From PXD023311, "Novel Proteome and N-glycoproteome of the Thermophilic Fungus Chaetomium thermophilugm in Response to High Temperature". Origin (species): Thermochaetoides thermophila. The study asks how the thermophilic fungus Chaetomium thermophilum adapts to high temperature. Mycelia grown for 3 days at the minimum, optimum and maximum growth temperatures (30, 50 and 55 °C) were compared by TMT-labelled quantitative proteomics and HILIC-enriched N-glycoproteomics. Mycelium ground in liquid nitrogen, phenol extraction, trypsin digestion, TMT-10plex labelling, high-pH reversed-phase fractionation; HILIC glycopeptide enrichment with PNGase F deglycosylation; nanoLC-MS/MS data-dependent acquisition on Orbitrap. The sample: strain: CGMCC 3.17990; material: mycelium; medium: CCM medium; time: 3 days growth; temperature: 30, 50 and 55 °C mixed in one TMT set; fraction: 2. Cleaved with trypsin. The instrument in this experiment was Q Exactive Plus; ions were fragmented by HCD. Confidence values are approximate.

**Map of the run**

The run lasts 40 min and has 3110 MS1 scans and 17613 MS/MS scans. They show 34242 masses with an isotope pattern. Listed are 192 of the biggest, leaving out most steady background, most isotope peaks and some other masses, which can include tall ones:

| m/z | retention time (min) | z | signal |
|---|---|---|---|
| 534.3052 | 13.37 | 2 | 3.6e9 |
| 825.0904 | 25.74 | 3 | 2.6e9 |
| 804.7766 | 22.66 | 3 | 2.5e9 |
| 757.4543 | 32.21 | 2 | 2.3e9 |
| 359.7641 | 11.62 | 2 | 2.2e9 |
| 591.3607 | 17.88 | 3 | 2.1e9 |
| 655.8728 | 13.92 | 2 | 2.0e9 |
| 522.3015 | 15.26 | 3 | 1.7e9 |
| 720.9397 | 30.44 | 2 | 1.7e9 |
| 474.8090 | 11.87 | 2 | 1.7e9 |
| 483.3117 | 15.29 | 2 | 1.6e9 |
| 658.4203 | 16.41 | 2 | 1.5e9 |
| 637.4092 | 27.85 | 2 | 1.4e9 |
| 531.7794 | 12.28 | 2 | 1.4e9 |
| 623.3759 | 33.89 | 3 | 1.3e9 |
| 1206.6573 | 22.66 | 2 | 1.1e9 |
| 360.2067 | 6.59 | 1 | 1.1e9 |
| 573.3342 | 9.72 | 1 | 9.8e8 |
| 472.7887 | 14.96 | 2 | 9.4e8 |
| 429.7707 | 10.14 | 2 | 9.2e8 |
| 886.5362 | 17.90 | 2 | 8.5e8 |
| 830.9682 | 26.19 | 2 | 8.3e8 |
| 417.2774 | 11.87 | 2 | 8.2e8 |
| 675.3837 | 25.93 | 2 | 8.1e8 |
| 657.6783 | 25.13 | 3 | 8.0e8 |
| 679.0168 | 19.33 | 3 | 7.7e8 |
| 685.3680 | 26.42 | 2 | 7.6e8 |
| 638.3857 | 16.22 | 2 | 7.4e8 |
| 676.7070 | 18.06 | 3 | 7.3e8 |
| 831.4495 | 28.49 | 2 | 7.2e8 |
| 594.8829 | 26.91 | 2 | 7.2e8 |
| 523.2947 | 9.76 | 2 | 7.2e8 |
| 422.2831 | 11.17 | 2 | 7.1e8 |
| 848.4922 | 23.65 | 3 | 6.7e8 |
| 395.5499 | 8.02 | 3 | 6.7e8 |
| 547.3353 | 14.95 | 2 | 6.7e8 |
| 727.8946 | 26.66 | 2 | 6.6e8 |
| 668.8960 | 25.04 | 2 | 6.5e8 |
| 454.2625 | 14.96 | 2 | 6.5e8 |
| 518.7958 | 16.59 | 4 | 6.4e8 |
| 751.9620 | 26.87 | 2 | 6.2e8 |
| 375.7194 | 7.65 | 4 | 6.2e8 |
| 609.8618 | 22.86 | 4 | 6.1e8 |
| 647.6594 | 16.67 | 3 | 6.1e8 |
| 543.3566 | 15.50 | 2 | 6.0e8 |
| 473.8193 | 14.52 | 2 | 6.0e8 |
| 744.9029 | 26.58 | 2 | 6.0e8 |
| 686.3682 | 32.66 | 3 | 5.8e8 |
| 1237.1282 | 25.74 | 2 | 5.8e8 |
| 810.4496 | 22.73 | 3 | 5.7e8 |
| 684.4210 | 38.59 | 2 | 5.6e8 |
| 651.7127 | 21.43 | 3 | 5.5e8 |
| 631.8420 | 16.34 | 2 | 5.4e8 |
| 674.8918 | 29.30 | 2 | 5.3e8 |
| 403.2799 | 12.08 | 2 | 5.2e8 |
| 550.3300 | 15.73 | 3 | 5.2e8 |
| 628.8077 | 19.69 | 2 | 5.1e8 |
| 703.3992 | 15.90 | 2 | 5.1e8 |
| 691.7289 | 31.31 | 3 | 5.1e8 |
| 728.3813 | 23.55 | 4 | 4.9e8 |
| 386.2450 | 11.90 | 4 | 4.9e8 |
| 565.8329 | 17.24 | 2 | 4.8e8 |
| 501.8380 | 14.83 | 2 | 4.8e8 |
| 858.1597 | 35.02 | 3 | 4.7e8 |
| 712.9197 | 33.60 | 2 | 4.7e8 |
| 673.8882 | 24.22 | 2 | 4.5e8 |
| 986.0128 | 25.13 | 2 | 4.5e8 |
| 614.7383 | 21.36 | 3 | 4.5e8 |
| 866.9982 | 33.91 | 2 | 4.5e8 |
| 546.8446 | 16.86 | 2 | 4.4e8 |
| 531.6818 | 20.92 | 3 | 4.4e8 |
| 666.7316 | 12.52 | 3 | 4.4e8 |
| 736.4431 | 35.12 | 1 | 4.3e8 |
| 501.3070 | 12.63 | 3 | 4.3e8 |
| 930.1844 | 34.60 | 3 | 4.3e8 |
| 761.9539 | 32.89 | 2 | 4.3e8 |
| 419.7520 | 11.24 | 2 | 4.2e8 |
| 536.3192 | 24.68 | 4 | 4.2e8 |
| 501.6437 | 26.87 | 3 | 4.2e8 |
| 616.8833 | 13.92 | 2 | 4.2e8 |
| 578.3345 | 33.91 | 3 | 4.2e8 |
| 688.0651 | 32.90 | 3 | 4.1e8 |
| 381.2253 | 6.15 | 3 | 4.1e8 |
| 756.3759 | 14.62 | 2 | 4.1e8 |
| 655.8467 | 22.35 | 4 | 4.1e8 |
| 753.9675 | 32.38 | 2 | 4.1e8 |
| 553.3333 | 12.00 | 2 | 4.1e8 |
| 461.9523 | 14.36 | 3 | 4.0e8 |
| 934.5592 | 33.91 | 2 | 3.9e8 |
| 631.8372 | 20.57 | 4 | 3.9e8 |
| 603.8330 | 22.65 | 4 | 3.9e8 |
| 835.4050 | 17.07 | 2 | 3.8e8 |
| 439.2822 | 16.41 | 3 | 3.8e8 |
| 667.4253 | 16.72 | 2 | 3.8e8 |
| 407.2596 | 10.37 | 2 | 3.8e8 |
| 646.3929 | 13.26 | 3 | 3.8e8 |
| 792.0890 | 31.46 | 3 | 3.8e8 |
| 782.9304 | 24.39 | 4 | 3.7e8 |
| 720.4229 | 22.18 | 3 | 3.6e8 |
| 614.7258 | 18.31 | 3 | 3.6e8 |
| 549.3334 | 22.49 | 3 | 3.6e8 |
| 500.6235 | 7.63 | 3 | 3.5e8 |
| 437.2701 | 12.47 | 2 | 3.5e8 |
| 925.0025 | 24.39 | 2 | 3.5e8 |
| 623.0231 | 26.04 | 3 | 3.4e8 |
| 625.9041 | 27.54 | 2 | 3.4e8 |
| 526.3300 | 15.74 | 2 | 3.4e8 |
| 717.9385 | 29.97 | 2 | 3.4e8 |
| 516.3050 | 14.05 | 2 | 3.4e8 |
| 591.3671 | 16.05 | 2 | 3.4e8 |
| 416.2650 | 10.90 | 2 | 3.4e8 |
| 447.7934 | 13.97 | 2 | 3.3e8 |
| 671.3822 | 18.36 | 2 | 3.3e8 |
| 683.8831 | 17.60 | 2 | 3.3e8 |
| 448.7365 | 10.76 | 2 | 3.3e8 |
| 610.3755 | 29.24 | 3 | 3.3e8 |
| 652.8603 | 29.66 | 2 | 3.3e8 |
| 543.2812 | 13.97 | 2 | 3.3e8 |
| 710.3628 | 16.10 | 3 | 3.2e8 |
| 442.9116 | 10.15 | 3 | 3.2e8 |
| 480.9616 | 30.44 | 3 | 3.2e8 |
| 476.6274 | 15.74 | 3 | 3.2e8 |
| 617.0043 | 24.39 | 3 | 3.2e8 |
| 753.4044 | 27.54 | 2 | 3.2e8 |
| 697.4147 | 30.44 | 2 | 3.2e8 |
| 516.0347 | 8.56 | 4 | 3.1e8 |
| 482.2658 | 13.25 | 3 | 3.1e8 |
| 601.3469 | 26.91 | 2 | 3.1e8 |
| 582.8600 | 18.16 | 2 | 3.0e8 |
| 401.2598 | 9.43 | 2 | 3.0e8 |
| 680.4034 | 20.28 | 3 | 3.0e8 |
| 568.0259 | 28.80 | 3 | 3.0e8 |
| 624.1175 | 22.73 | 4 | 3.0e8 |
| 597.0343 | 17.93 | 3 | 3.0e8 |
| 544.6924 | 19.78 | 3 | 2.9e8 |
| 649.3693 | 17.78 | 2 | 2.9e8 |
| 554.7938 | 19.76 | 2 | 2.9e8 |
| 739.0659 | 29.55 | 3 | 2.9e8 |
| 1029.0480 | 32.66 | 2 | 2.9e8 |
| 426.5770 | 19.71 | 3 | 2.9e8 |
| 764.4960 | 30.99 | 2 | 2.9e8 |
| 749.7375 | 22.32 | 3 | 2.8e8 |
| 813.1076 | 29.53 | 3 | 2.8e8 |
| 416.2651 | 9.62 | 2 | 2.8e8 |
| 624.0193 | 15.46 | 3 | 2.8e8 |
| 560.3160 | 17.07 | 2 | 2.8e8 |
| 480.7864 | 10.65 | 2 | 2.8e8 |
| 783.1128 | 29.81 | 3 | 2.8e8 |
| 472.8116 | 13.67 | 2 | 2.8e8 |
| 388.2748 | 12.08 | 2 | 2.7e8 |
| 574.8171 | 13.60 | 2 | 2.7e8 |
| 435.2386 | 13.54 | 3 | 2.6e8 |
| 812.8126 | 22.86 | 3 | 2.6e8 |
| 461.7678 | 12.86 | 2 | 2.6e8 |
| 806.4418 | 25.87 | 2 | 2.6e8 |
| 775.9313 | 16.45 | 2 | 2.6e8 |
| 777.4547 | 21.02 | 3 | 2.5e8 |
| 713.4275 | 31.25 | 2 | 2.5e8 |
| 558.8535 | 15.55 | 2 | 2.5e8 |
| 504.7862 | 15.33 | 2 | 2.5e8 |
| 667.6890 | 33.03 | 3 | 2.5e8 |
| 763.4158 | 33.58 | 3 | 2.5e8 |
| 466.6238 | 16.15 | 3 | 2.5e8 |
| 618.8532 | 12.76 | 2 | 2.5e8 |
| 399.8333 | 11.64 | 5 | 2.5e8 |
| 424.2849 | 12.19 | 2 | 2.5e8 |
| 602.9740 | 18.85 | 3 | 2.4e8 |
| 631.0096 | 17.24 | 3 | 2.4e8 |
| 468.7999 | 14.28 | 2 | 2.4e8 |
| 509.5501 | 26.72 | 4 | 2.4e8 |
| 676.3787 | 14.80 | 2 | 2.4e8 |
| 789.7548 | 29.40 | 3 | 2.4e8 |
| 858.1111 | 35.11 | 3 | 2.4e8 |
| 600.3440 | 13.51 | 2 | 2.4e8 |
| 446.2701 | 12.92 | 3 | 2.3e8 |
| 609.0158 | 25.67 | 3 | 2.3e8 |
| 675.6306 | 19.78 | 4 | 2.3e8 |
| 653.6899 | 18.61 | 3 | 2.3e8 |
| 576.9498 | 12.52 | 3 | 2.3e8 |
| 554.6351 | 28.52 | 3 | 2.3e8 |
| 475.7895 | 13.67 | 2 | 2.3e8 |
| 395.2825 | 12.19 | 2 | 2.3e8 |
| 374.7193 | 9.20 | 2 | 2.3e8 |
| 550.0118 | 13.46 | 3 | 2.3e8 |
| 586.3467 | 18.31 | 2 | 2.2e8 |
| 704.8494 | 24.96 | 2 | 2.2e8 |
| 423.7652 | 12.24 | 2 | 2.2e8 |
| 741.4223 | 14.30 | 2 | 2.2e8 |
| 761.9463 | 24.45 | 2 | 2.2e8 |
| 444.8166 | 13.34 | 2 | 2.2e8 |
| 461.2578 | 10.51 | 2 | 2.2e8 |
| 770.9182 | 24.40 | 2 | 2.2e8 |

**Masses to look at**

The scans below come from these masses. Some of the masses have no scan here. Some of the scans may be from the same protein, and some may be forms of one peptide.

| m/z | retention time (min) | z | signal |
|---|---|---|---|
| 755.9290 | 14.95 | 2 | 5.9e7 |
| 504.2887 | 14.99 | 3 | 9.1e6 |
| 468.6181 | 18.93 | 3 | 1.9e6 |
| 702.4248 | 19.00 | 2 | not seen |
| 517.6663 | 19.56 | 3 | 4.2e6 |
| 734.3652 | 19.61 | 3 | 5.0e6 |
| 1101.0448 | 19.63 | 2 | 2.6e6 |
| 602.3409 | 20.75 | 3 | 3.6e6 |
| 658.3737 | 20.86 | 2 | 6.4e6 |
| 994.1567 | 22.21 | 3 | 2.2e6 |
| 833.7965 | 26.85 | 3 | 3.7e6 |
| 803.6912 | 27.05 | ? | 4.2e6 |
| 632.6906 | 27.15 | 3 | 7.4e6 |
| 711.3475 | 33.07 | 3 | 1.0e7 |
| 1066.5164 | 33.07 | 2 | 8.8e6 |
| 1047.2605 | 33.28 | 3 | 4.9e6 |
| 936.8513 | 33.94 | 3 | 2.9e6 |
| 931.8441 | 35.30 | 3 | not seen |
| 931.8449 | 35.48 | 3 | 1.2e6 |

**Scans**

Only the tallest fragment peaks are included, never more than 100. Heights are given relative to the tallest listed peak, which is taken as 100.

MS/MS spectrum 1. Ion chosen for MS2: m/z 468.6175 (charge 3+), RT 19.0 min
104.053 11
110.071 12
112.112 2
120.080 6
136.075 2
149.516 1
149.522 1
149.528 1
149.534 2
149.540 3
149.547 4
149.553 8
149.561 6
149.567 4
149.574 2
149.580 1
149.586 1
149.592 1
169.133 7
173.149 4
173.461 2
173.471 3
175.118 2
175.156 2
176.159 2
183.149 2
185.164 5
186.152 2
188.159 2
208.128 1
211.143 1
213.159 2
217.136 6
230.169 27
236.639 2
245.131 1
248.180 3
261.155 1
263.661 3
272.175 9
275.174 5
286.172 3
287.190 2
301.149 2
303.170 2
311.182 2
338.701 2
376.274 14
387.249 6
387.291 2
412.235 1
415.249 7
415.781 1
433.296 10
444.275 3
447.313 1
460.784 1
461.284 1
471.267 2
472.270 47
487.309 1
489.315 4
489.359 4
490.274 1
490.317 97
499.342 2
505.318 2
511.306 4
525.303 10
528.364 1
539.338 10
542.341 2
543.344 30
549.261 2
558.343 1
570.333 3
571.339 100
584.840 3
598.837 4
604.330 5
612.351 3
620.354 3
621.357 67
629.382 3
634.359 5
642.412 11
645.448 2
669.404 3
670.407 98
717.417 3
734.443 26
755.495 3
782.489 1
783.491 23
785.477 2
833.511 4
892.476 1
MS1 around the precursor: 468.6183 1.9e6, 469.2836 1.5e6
Peptide: [TMT6plex]-GQGVVLM[Carbamidomethyl]GK[TMT6plex] (confidence 50%); or none of these (confidence 50%)
From: 60S acidic ribosomal protein P0 (CTHT_0067070, G0SGP3, Chaetomium thermophilum), if the peptide is right
Fragment assignments: 104.05 is imm(M), 185.16 is int(VL-28), 213.16 is int(VL), 230.17 is tag ion, 287.19 is b1, 311.18 is y3^2+, 376.27 is y1, 415.25 is b2, 433.30 is y2, 444.28 is a3, 472.27 is b3, 543.34 is a4, 571.34 is b4, 604.33 is y3-17, 621.36 is y3, 642.41 is a5, 670.41 is b5, 717.42 is y4-17, 734.44 is y4, 755.50 is a6, 783.49 is b6, 833.51 is y5

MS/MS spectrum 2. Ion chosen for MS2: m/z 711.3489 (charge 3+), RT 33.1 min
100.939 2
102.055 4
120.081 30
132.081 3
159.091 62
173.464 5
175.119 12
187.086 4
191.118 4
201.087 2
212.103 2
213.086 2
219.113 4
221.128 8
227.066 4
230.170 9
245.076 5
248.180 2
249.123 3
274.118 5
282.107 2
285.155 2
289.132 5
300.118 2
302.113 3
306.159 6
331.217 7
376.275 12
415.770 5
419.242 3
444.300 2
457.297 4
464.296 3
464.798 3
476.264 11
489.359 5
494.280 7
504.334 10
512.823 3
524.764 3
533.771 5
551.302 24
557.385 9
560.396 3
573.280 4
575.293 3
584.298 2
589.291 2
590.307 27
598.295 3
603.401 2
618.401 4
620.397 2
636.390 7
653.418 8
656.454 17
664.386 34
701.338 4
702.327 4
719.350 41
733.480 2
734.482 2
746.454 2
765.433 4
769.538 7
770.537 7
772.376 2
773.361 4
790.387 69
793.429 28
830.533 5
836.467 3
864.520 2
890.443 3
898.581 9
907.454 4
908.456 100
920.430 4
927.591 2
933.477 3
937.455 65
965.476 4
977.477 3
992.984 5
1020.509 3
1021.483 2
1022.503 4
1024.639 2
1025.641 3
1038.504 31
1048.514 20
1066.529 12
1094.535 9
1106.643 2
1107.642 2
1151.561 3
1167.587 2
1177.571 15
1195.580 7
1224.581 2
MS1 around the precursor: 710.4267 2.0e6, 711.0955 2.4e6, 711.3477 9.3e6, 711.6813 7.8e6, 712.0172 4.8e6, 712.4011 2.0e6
Peptide: [TMT6plex]-TYGLEDWTFAENGLMR (confidence 99%)
From: DUF1348-domain-containing protein (CTHT_0014350, G0S1P6, Chaetomium thermophilum)
Fragment assignments: 102.06 is imm(E), 120.08 is imm(F), 159.09 is imm(W), 175.12 is y1, 191.12 is int(FA-28), 201.09 is int(AE), 219.11 is int(FA), 221.13 is int(TF-28), 227.07 is int(ED-18), 230.17 is tag ion, 245.08 is int(ED), 249.12 is int(TF), 274.12 is int(DW-28), 285.16 is int(NGL), 289.13 is y2-17, 302.11 is int(DW), 306.16 is y2, 331.22 is b1, 419.24 is y3, 476.26 is y4, 494.28 is b2, 551.30 is b3, 573.28 is y5-17, 590.31 is y5, 636.39 is a4, 664.39 is b4, 701.34 is y6-18, 702.33 is y6-17, 719.35 is y6, 765.43 is a5, 772.38 is y7-18, 773.36 is y7-17, 790.39 is y7, 793.43 is b5, 890.44 is b6-18, 908.46 is b6, 920.43 is y8-17, 937.46 is y8, 1021.48 is y9-17, 1038.50 is y9, 1094.54 is b7, 1167.59 is a8, 1177.57 is b8-18, 1195.58 is b8, 1224.58 is y10

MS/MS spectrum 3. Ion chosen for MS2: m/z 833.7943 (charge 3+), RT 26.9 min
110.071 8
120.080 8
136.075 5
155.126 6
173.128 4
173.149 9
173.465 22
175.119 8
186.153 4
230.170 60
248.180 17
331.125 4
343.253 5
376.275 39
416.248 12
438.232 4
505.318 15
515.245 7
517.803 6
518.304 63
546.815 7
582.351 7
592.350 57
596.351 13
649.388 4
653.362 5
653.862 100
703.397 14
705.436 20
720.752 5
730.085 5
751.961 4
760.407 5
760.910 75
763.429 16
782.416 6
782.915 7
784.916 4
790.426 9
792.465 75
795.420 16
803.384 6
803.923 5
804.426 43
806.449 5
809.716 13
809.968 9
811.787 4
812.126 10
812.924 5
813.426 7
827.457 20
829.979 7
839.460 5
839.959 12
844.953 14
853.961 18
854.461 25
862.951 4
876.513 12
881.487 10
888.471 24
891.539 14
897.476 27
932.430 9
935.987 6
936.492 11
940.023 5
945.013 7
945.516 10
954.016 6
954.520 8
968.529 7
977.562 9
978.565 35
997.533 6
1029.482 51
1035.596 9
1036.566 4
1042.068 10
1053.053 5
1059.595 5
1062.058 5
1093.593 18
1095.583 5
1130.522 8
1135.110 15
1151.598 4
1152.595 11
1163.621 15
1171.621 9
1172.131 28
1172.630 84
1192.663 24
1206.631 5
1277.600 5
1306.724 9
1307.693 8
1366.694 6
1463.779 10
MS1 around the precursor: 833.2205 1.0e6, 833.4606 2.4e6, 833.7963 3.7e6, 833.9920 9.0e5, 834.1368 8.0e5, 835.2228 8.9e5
Peptide: [TMT6plex]-WFK[TMT6plex]DGVDVDSVSISEK[TMT6plex] via the M+1 peak (confidence 99%)
From: DUF1348-domain-containing protein (CTHT_0014350, G0S1P6, Chaetomium thermophilum)
Fragment assignments: 120.08 is imm(F), 230.17 is tag ion, 376.28 is y1, 416.25 is b1, 505.32 is y2, 518.30 is b4^2+, 546.82 is b5^2+, 592.35 is y3, 596.35 is b6^2+, 653.86 is b7^2+, 703.40 is b8^2+, 705.44 is y4, 760.91 is b9^2+, 792.47 is y5, 795.42 is b10-18^2+, 804.43 is b10^2+, 827.46 is prec-18^3+, 844.95 is b11-18^2+, 853.96 is b11^2+, 854.46 is b11^2+ iso1, 888.47 is b12-18^2+, 891.54 is y6, 897.48 is b12^2+, 945.01 is b13-18^2+, 945.52 is b13-18^2+ iso1, 954.02 is b13^2+, 954.52 is b13^2+ iso1, 968.53 is y14^2+, 978.57 is y7, 997.53 is b14^2+, 1035.60 is b4, 1042.07 is y15^2+, 1053.05 is b15-18^2+, 1062.06 is b15^2+, 1093.59 is y8, 1192.66 is y9, 1306.72 is b7, 1307.69 is y10, 1463.78 is y12

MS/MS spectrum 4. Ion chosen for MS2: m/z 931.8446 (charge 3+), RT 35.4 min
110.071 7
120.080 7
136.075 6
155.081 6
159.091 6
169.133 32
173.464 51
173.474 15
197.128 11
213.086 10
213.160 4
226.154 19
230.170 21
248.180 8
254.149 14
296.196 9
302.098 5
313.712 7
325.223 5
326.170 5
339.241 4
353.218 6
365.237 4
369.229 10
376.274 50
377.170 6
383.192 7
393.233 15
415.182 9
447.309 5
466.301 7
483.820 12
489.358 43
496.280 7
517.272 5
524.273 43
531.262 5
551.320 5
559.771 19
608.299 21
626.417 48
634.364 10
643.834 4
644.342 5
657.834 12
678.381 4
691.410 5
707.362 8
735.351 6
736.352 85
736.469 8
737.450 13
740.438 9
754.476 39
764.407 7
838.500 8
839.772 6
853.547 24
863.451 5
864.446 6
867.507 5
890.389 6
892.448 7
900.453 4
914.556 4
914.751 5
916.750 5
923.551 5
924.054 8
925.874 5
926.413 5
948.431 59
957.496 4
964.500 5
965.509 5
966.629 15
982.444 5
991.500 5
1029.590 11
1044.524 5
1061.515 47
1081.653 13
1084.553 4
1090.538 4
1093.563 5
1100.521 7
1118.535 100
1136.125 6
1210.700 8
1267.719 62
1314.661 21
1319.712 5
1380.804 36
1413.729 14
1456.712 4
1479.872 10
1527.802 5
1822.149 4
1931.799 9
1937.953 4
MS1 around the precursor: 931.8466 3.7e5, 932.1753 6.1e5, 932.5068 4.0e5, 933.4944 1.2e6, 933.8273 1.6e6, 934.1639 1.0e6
Peptide: [TMT6plex]-YMPDPDLGPVVIGEDLVQHLK[TMT6plex] (confidence 99%)
From: Glutamyl-tRNA(Gln) amidotransferase subunit B, mitochondrial (CTHT_0000490, G0RXV1, Chaetomium thermophilum)
Fragment assignments: 110.07 is imm(H), 136.08 is imm(Y), 155.08 is int(GP), 169.13 is int(PV-28), 197.13 is int(PV), 213.09 is int(PD), 213.16 is int(VI), 230.17 is tag ion, 254.15 is int(GPV), 296.20 is int(PVV), 302.10 is int(GED), 313.71 is y3^2+, 326.17 is int(PDL), 353.22 is int(GPVV), 365.24 is a1, 369.23 is y4-17^2+, 376.27 is y1, 383.19 is int(PDLG), 393.23 is b1, 415.18 is int(IGED), 466.30 is int(PVVIG), 483.82 is y6^2+, 489.36 is y2, 496.28 is a2, 524.27 is b2, 626.42 is y3, 634.36 is y9^2+, 736.35 is b4, 736.47 is y4-18, 737.45 is y4-17, 740.44 is y11^2+, 754.48 is y4, 838.50 is y13^2+, 853.55 is y5, 923.55 is y15^2+, 924.05 is y15^2+ iso1, 948.43 is b6, 966.63 is y6, 1029.59 is y17^2+, 1061.52 is b7, 1081.65 is y7, 1090.54 is a8, 1100.52 is b8-18, 1118.54 is b8, 1210.70 is y8, 1267.72 is y9, 1314.66 is b10, 1380.80 is y10, 1413.73 is b11, 1479.87 is y11

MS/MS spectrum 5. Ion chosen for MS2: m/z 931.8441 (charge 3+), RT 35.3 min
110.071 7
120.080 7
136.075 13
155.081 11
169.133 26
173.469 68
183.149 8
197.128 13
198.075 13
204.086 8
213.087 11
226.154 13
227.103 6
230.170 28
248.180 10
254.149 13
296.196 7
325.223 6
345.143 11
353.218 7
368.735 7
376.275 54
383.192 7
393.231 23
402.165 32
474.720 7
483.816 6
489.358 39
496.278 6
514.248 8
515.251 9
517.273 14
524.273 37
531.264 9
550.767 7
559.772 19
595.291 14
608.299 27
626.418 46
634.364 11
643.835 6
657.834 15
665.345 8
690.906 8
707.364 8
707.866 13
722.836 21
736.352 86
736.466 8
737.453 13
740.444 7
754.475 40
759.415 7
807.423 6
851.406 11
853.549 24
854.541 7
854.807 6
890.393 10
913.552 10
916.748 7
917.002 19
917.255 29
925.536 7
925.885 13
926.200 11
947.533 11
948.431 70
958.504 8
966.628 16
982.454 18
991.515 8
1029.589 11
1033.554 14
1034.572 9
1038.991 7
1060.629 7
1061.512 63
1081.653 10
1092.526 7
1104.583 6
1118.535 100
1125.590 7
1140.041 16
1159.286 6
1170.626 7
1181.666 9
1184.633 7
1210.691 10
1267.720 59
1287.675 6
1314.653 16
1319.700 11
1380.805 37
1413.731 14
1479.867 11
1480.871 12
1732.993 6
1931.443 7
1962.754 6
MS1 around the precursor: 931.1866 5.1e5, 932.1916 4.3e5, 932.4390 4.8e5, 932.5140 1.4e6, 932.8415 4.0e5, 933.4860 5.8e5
Same precursor as scan 4 and at about the same time. The peaks in common include that scan's y7, y8, y9, y9^2+, y10, y11, y11^2+ and y17^2+.
Peptide: [TMT6plex]-YMPDPDLGPVVIGEDLVQHLK[TMT6plex] (confidence 99%)
From: Glutamyl-tRNA(Gln) amidotransferase subunit B, mitochondrial (CTHT_0000490, G0RXV1, Chaetomium thermophilum)
Fragment assignments: 110.07 is imm(H), 136.08 is imm(Y), 155.08 is int(GP), 169.13 is int(PV-28), 197.13 is int(PV), 213.09 is int(PD), 230.17 is tag ion, 254.15 is int(GPV), 296.20 is int(PVV), 353.22 is int(GPVV), 376.28 is y1, 383.19 is int(PDLG), 393.23 is b1, 483.82 is y6^2+, 489.36 is y2, 496.28 is a2, 524.27 is b2, 626.42 is y3, 634.36 is y9^2+, 690.91 is y10^2+, 736.35 is b4, 736.47 is y4-18, 737.45 is y4-17, 740.44 is y11^2+, 754.48 is y4, 853.55 is y5, 948.43 is b6, 966.63 is y6, 1029.59 is y17^2+, 1061.51 is b7, 1081.65 is y7, 1118.54 is b8, 1210.69 is y8, 1267.72 is y9, 1314.65 is b10, 1380.81 is y10, 1413.73 is b11, 1479.87 is y11, 1480.87 is y11 iso1, 1732.99 is y14

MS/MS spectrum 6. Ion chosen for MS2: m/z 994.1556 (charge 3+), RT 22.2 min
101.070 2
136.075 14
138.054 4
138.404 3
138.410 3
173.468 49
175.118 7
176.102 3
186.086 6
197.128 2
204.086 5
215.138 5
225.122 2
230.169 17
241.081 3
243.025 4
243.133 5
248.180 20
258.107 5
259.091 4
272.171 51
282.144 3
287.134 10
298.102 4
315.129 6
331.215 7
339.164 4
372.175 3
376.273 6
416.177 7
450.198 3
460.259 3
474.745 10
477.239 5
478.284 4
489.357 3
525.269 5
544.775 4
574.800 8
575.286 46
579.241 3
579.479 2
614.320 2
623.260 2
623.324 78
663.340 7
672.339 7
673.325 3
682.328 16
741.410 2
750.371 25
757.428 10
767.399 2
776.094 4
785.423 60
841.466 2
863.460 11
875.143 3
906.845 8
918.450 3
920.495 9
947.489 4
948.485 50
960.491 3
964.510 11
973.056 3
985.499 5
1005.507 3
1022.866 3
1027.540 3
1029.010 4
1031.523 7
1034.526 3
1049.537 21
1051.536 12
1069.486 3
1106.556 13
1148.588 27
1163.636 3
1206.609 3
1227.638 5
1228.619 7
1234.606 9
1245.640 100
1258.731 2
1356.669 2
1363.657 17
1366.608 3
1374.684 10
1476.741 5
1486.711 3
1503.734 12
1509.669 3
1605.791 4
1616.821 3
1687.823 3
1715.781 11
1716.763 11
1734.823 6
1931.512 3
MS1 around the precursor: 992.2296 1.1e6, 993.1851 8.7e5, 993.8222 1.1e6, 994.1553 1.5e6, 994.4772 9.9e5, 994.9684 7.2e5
Peptide: [TMT6plex]-TEDPIYTGQEIEEPPSTISSVNTSR via the M+1 peak (confidence 99%)
From: LEM-like domain-containing protein (CTHT_0059670, G0SET8, Chaetomium thermophilum)
Fragment assignments: 101.07 is imm(Q), 136.08 is imm(Y), 175.12 is y1, 186.09 is int(GQ), 197.13 is int(TI-18), 215.14 is int(TI), 225.12 is int(EI-18), 230.17 is tag ion, 241.08 is int(EE-18), 243.13 is int(EI), 258.11 is int(QE), 259.09 is int(EE), 282.14 is int(PPS), 287.13 is int(TGQ), 315.13 is int(GQE), 331.22 is b1, 372.18 is int(EIE), 416.18 is int(TGQE), 450.20 is int(YTGQ), 460.26 is b2, 477.24 is y4, 574.80 is y11^2+, 575.29 is b3, 614.32 is y12-18^2+, 623.32 is y12^2+, 663.34 is y6, 672.34 is b4, 750.37 is y7, 757.43 is a5, 785.42 is b5, 863.46 is y8, 920.50 is a6, 947.49 is y9-17, 948.49 is b6, 964.51 is y9, 1031.52 is b7-18, 1049.54 is b7, 1051.54 is y10, 1106.56 is b8, 1148.59 is y11, 1227.64 is y12-18, 1228.62 is y12-17, 1234.61 is b9, 1245.64 is y12, 1356.67 is y13-18, 1363.66 is b10, 1374.68 is y13, 1476.74 is b11, 1486.71 is y14-17, 1503.73 is y14, 1605.79 is b12, 1616.82 is y15, 1734.82 is b13

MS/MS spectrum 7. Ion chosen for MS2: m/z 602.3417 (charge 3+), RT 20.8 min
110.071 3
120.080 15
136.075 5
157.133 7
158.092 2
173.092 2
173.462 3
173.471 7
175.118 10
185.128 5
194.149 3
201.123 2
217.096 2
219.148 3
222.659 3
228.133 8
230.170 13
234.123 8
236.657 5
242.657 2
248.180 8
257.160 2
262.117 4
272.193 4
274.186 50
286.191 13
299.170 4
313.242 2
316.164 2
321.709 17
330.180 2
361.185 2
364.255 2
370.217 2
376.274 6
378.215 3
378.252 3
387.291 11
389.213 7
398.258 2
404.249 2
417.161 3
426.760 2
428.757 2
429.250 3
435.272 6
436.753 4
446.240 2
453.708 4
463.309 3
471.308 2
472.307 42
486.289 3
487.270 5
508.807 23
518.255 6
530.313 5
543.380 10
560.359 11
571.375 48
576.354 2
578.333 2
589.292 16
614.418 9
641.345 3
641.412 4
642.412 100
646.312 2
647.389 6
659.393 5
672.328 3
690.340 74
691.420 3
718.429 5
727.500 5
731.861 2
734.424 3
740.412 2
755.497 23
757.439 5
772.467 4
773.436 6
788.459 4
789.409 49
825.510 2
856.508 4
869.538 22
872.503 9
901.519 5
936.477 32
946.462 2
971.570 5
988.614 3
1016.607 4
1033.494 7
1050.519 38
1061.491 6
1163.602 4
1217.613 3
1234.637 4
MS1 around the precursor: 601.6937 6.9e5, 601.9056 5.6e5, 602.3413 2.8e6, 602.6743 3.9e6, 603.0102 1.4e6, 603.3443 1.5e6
Peptide: unknown

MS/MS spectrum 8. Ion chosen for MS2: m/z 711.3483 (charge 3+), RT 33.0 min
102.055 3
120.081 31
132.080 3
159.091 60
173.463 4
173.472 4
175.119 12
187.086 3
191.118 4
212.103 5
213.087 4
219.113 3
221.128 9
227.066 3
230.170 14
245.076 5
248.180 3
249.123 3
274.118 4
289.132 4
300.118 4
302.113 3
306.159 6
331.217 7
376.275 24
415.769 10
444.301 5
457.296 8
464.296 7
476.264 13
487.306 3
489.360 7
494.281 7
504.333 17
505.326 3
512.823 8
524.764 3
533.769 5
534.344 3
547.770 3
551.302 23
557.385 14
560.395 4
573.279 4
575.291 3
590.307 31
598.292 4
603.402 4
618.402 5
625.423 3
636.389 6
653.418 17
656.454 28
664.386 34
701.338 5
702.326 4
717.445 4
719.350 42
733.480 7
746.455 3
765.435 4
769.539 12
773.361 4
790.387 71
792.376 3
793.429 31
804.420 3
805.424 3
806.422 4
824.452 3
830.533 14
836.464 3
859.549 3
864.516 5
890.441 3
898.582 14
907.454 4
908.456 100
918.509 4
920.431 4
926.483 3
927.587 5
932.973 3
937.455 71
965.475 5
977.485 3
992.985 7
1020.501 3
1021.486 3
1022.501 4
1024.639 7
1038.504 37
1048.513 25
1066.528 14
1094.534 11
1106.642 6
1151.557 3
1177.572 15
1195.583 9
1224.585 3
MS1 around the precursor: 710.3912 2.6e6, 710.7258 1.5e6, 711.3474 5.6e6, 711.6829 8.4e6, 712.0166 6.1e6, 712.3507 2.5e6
The same precursor as scan 2 and at about the same time. The peaks in common include scan 2's y2, y4, y5, y6, y7, y8, y9 and y10.
Peptide: [TMT6plex]-TYGLEDWTFAENGLMR (confidence 99%)
From: DUF1348-domain-containing protein (CTHT_0014350, G0S1P6, Chaetomium thermophilum)
Fragment assignments: 102.06 is imm(E), 120.08 is imm(F), 159.09 is imm(W), 175.12 is y1, 191.12 is int(FA-28), 219.11 is int(FA), 221.13 is int(TF-28), 227.07 is int(ED-18), 230.17 is tag ion, 245.08 is int(ED), 249.12 is int(TF), 274.12 is int(DW-28), 289.13 is y2-17, 302.11 is int(DW), 306.16 is y2, 331.22 is b1, 476.26 is y4, 494.28 is b2, 551.30 is b3, 573.28 is y5-17, 590.31 is y5, 636.39 is a4, 664.39 is b4, 701.34 is y6-18, 702.33 is y6-17, 719.35 is y6, 765.44 is a5, 773.36 is y7-17, 790.39 is y7, 793.43 is b5, 890.44 is b6-18, 908.46 is b6, 920.43 is y8-17, 937.46 is y8, 1020.50 is y9-18, 1021.49 is y9-17, 1038.50 is y9, 1094.53 is b7, 1177.57 is b8-18, 1195.58 is b8, 1224.59 is y10

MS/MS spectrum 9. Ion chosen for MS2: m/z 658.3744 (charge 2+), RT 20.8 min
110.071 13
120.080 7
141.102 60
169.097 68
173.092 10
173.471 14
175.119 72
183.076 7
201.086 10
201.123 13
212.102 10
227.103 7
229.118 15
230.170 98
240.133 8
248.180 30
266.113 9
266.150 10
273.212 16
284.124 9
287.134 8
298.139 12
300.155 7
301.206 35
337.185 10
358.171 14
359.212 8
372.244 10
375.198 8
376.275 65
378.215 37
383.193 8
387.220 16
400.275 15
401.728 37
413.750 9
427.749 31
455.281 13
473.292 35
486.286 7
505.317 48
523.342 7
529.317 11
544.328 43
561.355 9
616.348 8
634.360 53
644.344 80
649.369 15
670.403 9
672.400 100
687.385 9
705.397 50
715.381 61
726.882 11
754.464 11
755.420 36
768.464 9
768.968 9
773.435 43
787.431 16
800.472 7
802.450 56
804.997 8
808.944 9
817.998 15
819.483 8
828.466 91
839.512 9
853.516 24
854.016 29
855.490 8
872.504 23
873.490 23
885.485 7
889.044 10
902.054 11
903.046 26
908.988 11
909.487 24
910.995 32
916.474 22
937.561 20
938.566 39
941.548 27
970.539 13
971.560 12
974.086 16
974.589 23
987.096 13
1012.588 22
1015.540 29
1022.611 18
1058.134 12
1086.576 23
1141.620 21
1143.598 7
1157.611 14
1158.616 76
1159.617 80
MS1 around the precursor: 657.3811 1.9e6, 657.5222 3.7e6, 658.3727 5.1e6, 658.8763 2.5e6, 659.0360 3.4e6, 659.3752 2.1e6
Peptide: [TMT6plex]-AVEDAIIAER (confidence 99%)
From: Glutamyl-tRNA(Gln) amidotransferase subunit B, mitochondrial (CTHT_0000490, G0RXV1, Chaetomium thermophilum)
Fragment assignments: 175.12 is y1, 230.17 is tag ion, 273.21 is a1, 287.13 is y2-17, 300.16 is int(DAI), 301.21 is b1, 358.17 is y3-17, 375.20 is y3, 400.28 is b2, 529.32 is b3, 616.35 is a4, 644.34 is b4, 649.37 is prec-18^2+, 672.40 is y6, 687.39 is a5, 715.38 is b5, 787.43 is y7, 800.47 is a6, 828.47 is b6, 916.47 is y8, 941.55 is b7, 1012.59 is b8, 1015.54 is y9, 1141.62 is b9

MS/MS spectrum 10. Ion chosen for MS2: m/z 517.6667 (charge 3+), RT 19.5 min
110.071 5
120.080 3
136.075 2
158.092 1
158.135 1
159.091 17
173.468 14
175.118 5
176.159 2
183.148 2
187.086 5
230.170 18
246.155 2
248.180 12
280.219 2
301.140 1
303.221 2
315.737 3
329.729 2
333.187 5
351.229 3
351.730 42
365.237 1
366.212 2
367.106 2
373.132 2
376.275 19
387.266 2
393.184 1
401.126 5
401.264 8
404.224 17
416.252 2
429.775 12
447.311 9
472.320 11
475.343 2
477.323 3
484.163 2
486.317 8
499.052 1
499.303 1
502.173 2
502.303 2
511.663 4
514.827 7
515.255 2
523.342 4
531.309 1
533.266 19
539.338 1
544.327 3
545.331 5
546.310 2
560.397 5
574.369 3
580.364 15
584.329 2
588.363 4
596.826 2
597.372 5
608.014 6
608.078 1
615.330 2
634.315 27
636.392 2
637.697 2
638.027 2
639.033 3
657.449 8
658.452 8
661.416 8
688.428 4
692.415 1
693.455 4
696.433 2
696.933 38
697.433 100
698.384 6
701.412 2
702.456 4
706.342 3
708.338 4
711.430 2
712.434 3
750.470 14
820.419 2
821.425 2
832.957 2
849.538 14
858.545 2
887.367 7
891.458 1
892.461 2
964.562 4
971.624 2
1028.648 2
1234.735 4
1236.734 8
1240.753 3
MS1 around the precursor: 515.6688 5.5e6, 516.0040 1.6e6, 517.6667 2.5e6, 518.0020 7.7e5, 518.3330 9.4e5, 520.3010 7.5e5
Peptide: [TMT6plex]-DK[TMT6plex]VQVFK[TMT6plex] (confidence 75%); or none of these (confidence 25%)
From: DUF3500 domain-containing protein (CTHT_0059850, G0SEV6, Chaetomium thermophilum), if the peptide is right
Fragment assignments: 120.08 is imm(F), 230.17 is tag ion, 351.73 is b2^2+, 376.28 is y1, 401.26 is b3^2+, 511.66 is prec-18^3+, 514.83 is b5^2+, 523.34 is y2, 588.36 is b6^2+, 702.46 is b2, 750.47 is y4, 849.54 is y5, 1028.65 is b5

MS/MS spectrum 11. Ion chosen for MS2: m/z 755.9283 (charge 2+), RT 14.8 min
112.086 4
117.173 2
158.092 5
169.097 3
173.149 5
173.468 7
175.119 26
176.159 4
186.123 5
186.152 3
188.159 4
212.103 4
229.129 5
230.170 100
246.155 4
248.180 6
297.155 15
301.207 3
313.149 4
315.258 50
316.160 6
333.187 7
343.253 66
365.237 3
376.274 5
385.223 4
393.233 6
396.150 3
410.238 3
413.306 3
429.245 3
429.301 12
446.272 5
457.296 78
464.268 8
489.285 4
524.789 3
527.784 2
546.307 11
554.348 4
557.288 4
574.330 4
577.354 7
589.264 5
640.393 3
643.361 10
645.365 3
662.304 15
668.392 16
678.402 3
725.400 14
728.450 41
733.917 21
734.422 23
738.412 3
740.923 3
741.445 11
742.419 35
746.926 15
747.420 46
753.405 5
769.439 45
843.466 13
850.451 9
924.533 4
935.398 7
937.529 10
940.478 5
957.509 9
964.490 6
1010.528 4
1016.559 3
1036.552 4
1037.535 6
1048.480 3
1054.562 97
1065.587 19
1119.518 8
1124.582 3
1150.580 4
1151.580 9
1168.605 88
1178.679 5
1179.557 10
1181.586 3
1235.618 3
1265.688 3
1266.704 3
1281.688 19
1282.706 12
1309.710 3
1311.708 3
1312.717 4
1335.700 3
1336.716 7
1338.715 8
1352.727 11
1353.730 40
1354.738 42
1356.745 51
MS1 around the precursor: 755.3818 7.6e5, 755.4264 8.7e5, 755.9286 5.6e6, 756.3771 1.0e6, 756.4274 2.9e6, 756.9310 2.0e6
Peptide: [TMT6plex]-INPNTPAQISAR (confidence 99%)
From: Pyruvate dehydrogenase complex protein X component, mitochondrial (CTHT_0025050, G0S5Q0, Chaetomium thermophilum)
Fragment assignments: 112.09 is imm(R-17), 158.09 is y1-17, 169.10 is int(PA), 175.12 is y1, 212.10 is int(NP), 229.13 is y2-17, 230.17 is tag ion, 246.16 is y2, 297.16 is int(PAQ), 313.15 is int(PNT), 315.26 is a1, 316.16 is y3-17, 333.19 is y3, 343.25 is b1, 410.24 is int(PAQI), 429.25 is y4-17, 429.30 is a2, 446.27 is y4, 457.30 is b2, 527.78 is y10^2+, 554.35 is b3, 574.33 is y5, 640.39 is a4, 645.37 is y6, 668.39 is b4, 741.45 is a5, 742.42 is y7, 746.93 is prec-18^2+, 747.42 is prec-17^2+, 769.44 is b5, 843.47 is y8, 937.53 is b7, 940.48 is y9-17, 957.51 is y9, 1036.55 is y10-18, 1037.54 is y10-17, 1054.56 is y10, 1065.59 is b8, 1151.58 is y11-17, 1168.61 is y11, 1178.68 is b9

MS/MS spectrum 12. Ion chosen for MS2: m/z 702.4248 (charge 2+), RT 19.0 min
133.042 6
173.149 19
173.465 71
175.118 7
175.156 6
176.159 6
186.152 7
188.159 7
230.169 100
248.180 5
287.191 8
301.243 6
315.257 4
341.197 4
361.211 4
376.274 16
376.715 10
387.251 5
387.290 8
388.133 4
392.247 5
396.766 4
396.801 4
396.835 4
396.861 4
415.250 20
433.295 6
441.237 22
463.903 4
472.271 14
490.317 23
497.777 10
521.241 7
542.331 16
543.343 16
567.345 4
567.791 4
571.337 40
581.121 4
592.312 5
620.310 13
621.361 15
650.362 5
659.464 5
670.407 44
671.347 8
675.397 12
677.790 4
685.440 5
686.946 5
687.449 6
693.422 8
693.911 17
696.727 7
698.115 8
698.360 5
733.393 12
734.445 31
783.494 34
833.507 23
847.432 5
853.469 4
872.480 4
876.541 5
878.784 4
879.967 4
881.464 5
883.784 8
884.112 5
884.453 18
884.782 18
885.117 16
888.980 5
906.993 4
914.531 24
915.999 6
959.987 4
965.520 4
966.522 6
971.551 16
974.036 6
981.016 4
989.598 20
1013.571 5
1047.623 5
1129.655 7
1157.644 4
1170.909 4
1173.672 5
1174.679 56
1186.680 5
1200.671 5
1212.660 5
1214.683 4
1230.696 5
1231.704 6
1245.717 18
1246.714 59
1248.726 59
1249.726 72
Peptide: [TMT6plex]-GQGVVLM[Carbamidomethyl]GK[TMT6plex] (confidence 70%); or none of these (confidence 30%)
From: 60S acidic ribosomal protein P0 (CTHT_0067070, G0SGP3, Chaetomium thermophilum), if the peptide is right
Fragment assignments: 230.17 is tag ion, 287.19 is b1, 376.27 is y1, 387.25 is a2, 415.25 is b2, 433.30 is y2, 472.27 is b3, 543.34 is a4, 571.34 is b4, 621.36 is y3, 670.41 is b5, 693.42 is prec-18^2+, 693.91 is prec-17^2+, 734.45 is y4, 783.49 is b6, 833.51 is y5, 971.55 is b7, 989.60 is y7

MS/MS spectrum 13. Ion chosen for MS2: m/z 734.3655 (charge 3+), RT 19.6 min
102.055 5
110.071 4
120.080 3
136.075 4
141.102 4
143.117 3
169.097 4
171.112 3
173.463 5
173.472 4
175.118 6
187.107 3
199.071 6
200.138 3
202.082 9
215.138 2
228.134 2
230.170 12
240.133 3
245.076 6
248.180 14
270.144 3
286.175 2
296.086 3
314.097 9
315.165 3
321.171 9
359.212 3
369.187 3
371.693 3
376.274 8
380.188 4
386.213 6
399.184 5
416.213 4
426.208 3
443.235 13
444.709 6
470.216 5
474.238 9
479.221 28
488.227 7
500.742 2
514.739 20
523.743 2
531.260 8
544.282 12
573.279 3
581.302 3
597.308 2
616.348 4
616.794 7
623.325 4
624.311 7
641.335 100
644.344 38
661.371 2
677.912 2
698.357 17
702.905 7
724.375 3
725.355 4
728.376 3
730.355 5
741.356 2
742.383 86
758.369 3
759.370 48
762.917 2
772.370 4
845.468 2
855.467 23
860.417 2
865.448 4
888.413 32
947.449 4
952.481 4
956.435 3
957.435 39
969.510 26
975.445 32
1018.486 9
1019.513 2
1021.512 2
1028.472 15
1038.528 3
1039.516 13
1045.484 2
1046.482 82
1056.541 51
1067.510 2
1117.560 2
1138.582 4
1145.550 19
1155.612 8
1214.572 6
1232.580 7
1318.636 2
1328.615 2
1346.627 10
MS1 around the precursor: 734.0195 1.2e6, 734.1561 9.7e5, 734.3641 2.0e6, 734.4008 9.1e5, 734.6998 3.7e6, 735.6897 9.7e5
Peptide: [TMT6plex]-EN[Deamidated]GLDESAVSNITPTGPGGR (confidence 99%)
From: Pyruvate dehydrogenase complex protein X component, mitochondrial (CTHT_0025050, G0S5Q0, Chaetomium thermophilum)
Fragment assignments: 102.06 is imm(E), 143.12 is int(GL-28), 169.10 is int(VS-18), 171.11 is int(GL), 175.12 is y1, 187.11 is int(VS), 200.14 is int(NI-28), 202.08 is int(SN), 215.14 is int(IT), 228.13 is int(NI), 230.17 is tag ion, 245.08 is int(DE), 315.17 is int(SNI), 321.17 is y7^2+, 359.21 is b1, 369.19 is y4-17, 371.69 is y8^2+, 386.21 is y4, 416.21 is int(SNIT), 426.21 is y5-17, 443.24 is y5, 474.24 is b2, 531.26 is b3, 544.28 is y6, 616.35 is a4, 623.33 is y7-18, 624.31 is y7-17, 641.34 is y7, 644.34 is b4, 724.38 is y8-18, 725.36 is y8-17, 741.36 is b5-18, 742.38 is y8, 759.37 is b5, 855.47 is y9, 860.42 is a6, 888.41 is b6, 947.45 is a7, 952.48 is y10-17, 957.44 is b7-18, 969.51 is y10, 975.45 is b7, 1018.49 is a8, 1028.47 is b8-18, 1038.53 is y11-18, 1039.52 is y11-17, 1046.48 is b8, 1056.54 is y11, 1117.56 is a9, 1138.58 is y12-17, 1145.55 is b9, 1155.61 is y12, 1214.57 is b10-18, 1232.58 is b10, 1318.64 is a11, 1328.62 is b11-18, 1346.63 is b11

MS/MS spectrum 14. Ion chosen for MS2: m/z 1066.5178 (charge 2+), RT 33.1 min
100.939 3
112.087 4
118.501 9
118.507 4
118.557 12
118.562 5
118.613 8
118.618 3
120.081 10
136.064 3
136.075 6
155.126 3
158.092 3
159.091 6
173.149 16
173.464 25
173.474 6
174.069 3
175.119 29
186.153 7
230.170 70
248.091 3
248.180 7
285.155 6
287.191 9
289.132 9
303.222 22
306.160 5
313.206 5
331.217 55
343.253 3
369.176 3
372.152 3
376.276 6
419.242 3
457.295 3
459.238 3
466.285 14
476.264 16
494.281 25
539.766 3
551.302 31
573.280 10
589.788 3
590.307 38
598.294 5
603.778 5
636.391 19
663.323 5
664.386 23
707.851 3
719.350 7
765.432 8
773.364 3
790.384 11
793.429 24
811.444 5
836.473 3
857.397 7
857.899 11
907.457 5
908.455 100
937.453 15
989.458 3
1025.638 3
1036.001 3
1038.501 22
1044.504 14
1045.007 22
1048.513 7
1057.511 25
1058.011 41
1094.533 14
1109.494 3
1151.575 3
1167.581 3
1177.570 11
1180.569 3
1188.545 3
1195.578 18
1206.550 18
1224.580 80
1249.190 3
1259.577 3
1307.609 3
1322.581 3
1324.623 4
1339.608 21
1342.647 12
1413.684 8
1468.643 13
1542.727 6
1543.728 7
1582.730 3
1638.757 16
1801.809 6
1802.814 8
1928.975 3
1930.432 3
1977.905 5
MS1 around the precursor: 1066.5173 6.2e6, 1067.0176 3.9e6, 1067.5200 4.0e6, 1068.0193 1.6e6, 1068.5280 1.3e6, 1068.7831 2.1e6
The same neutral mass as scan 8, in a different charge state and at about the same time. The peaks in common include that scan's y2, y4, y5, y6, y7, y8, y9 and y10.
Peptide: [TMT6plex]-TYGLEDWTFAENGLMR (confidence 99%)
From: DUF1348-domain-containing protein (CTHT_0014350, G0S1P6, Chaetomium thermophilum)
Fragment assignments: 112.09 is imm(R-17), 120.08 is imm(F), 136.08 is imm(Y), 158.09 is y1-17, 159.09 is imm(W), 175.12 is y1, 230.17 is tag ion, 285.16 is int(NGL), 289.13 is y2-17, 303.22 is a1, 306.16 is y2, 331.22 is b1, 372.15 is int(AENG), 419.24 is y3, 459.24 is y4-17, 466.29 is a2, 476.26 is y4, 494.28 is b2, 551.30 is b3, 573.28 is y5-17, 590.31 is y5, 636.39 is a4, 664.39 is b4, 719.35 is y6, 765.43 is a5, 773.36 is y7-17, 790.38 is y7, 793.43 is b5, 908.46 is b6, 937.45 is y8, 1038.50 is y9, 1057.51 is prec-18^2+, 1058.01 is prec-17^2+, 1094.53 is b7, 1167.58 is a8, 1177.57 is b8-18, 1195.58 is b8, 1224.58 is y10, 1322.58 is y11-17, 1339.61 is y11, 1342.65 is b9, 1413.68 is b10, 1468.64 is y12, 1542.73 is b11, 1543.73 is b11 iso1, 1638.76 is y14, 1801.81 is y15, 1802.81 is y15 iso1

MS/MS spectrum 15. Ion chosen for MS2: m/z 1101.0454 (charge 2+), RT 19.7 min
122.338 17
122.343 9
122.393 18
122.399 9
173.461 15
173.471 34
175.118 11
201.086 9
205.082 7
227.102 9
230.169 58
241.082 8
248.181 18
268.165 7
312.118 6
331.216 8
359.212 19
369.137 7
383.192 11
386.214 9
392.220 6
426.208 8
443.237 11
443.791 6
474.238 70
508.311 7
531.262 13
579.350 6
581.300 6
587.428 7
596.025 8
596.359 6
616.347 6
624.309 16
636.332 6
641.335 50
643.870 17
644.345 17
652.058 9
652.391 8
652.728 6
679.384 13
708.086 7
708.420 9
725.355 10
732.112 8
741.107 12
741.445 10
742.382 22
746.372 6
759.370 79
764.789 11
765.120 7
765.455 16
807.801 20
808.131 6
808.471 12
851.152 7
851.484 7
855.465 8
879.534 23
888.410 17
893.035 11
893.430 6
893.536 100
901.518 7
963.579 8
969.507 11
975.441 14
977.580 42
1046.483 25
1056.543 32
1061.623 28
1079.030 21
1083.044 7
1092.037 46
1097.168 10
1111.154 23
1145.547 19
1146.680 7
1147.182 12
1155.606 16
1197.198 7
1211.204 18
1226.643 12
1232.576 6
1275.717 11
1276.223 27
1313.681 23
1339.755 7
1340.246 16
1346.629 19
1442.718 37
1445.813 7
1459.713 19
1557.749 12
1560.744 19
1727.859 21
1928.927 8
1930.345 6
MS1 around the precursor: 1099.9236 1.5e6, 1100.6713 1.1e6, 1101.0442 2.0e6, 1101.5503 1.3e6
Same neutral mass as scan 13, in a different charge state and at about the same time. Shared peaks include that scan's y4, y5, y7, y8, y9, y10, y11 and y12.
Peptide: [TMT6plex]-EN[Deamidated]GLDESAVSNITPTGPGGR (confidence 99%)
From: Pyruvate dehydrogenase complex protein X component, mitochondrial (CTHT_0025050, G0S5Q0, Chaetomium thermophilum)
Fragment assignments: 175.12 is y1, 230.17 is tag ion, 331.22 is a1, 359.21 is b1, 386.21 is y4, 426.21 is y5-17, 443.24 is y5, 474.24 is b2, 531.26 is b3, 616.35 is a4, 624.31 is y7-17, 641.34 is y7, 644.35 is b4, 725.36 is y8-17, 742.38 is y8, 759.37 is b5, 855.47 is y9, 888.41 is b6, 969.51 is y10, 975.44 is b7, 1046.48 is b8, 1056.54 is y11, 1092.04 is prec-18^2+, 1145.55 is b9, 1155.61 is y12, 1226.64 is y13, 1232.58 is b10, 1313.68 is y14, 1346.63 is b11, 1442.72 is y15, 1459.71 is b12, 1557.75 is y16, 1560.74 is b13, 1727.86 is y18

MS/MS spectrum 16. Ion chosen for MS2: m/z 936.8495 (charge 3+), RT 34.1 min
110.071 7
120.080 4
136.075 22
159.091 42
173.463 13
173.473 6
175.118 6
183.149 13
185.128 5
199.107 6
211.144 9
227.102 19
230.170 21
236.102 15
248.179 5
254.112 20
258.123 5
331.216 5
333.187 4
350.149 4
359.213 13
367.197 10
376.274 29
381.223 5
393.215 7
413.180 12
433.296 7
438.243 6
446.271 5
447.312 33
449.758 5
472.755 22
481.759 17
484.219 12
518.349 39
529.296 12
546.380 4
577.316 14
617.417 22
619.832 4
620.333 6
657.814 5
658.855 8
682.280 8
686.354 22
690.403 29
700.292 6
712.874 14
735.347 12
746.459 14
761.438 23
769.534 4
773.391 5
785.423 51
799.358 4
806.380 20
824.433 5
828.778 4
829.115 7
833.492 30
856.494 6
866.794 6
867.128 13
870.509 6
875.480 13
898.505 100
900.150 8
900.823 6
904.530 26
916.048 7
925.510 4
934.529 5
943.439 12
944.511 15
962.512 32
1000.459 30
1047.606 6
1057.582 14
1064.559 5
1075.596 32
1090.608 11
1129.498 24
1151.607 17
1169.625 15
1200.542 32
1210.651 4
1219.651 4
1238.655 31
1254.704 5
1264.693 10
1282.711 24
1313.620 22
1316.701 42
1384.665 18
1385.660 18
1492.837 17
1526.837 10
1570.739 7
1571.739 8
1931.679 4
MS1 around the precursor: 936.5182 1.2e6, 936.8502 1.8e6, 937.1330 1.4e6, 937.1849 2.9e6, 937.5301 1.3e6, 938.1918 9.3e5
Peptide: [TMT6plex]-EPTEVLPSSLPIPEWASEVAAK[TMT6plex] (confidence 99%)
From: LEM-like domain-containing protein (CTHT_0059670, G0SET8, Chaetomium thermophilum)
Fragment assignments: 159.09 is imm(W), 183.15 is int(LP-28), 199.11 is int(PT), 211.14 is int(LP), 227.10 is int(PE), 230.17 is tag ion, 258.12 is int(WA), 331.22 is a1, 359.21 is b1, 376.27 is y1, 413.18 is int(PEW), 447.31 is y2, 484.22 is int(PEWA), 518.35 is y3, 617.42 is y4, 658.86 is y10^2+, 686.35 is b4, 700.29 is int(PEWASE), 746.46 is y5, 785.42 is b5, 833.49 is y6, 870.51 is a6, 898.51 is b6, 904.53 is y7, 1090.61 is y8, 1151.61 is b9-18, 1169.63 is b9, 1219.65 is y9, 1254.70 is a10, 1264.69 is b10-18, 1282.71 is b10, 1316.70 is y10, 1492.84 is b12, 1526.84 is y12
Apparently also in the isolation window: [TMT6plex]-EFALANSLYWALAEGHAC[Carbamidomethyl]EISAR (3+, m/z 936.80): 175.12 is y1, 333.19 is y3, 446.27 is y4, 577.32 is b3, 690.40 is b4, 735.35 is y6, 761.44 is b5, 806.38 is y7, 875.48 is b6, 943.44 is y8, 962.51 is b7, 1000.46 is y9, 1075.60 is b8, 1129.50 is y10, 1200.54 is y11, 1238.66 is b9, 1313.62 is y12, 1384.67 is y13, 1570.74 is y14

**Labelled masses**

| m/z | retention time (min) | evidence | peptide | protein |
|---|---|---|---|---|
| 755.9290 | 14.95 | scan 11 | [TMT6plex]-INPNTPAQISAR | CTHT_0025050 |
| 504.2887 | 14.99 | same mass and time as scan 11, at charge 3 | [TMT6plex]-INPNTPAQISAR | CTHT_0025050 |
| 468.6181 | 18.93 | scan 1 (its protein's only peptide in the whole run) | [TMT6plex]-GQGVVLM[Carbamidomethyl]GK[TMT6plex] (uncertain) | 60S acidic ribosomal protein P0 (G0SGP3), if the peptide is right (rests on one peptide) |
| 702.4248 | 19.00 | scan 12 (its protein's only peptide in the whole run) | [TMT6plex]-GQGVVLM[Carbamidomethyl]GK[TMT6plex] (uncertain) | 60S acidic ribosomal protein P0 (G0SGP3), if the peptide is right (rests on one peptide) |
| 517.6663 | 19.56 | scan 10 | [TMT6plex]-DK[TMT6plex]VQVFK[TMT6plex] (uncertain) | DUF3500 domain-containing protein (G0SEV6), if the peptide is right |
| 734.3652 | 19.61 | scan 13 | [TMT6plex]-EN[Deamidated]GLDESAVSNITPTGPGGR | CTHT_0025050 |
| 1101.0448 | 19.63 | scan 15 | [TMT6plex]-EN[Deamidated]GLDESAVSNITPTGPGGR | CTHT_0025050 |
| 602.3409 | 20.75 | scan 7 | not assigned | - |
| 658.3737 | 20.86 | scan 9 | [TMT6plex]-AVEDAIIAER | Glutamyl-tRNA(Gln) amidotransferase subunit B, mitochondrial (G0RXV1) |
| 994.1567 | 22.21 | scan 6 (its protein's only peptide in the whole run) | [TMT6plex]-TEDPIYTGQEIEEPPSTISSVNTSR via the M+1 peak | LEM-like domain-containing protein (G0SET8) (rests on one peptide) |
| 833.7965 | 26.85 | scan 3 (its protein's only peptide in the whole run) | [TMT6plex]-WFK[TMT6plex]DGVDVDSVSISEK[TMT6plex] via the M+1 peak | DUF1348-domain-containing protein (G0S1P6) (rests on one peptide) |
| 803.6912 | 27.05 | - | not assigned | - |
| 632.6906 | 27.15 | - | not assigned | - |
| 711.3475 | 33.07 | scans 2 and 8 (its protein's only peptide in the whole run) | [TMT6plex]-TYGLEDWTFAENGLMR | DUF1348-domain-containing protein (G0S1P6) (rests on one peptide) |
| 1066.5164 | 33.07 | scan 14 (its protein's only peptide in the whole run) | [TMT6plex]-TYGLEDWTFAENGLMR | DUF1348-domain-containing protein (G0S1P6) (rests on one peptide) |
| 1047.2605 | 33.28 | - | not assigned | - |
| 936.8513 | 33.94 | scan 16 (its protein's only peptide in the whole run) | [TMT6plex]-EPTEVLPSSLPIPEWASEVAAK[TMT6plex] | LEM-like domain-containing protein (G0SET8) (rests on one peptide) |
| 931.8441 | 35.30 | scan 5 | [TMT6plex]-YMPDPDLGPVVIGEDLVQHLK[TMT6plex] | Glutamyl-tRNA(Gln) amidotransferase subunit B, mitochondrial (G0RXV1) |
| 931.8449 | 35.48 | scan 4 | [TMT6plex]-YMPDPDLGPVVIGEDLVQHLK[TMT6plex] | Glutamyl-tRNA(Gln) amidotransferase subunit B, mitochondrial (G0RXV1) |

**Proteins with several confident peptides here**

- Scans 2, 3, 8 and 14: 2 peptides of DUF1348-domain-containing protein (CTHT_0014350, G0S1P6, Chaetomium thermophilum). These scans cover residues 104-119 and 136-151 of its 153 residues.
- Scans 4, 5 and 9: 2 peptides of Glutamyl-tRNA(Gln) amidotransferase subunit B, mitochondrial (CTHT_0000490, G0RXV1, Chaetomium thermophilum). These scans cover residues 320-329 and 370-390 of its 623 residues.
- Scans 6 and 16: 2 peptides of LEM-like domain-containing protein (CTHT_0059670, G0SET8, Chaetomium thermophilum). These scans cover residues 251-275 and 373-394 of its 766 residues.
- Scans 11, 13 and 15: 2 peptides of Pyruvate dehydrogenase complex protein X component, mitochondrial (CTHT_0025050, G0S5Q0, Chaetomium thermophilum). These scans cover residues 186-205 and 218-229 of its 442 residues.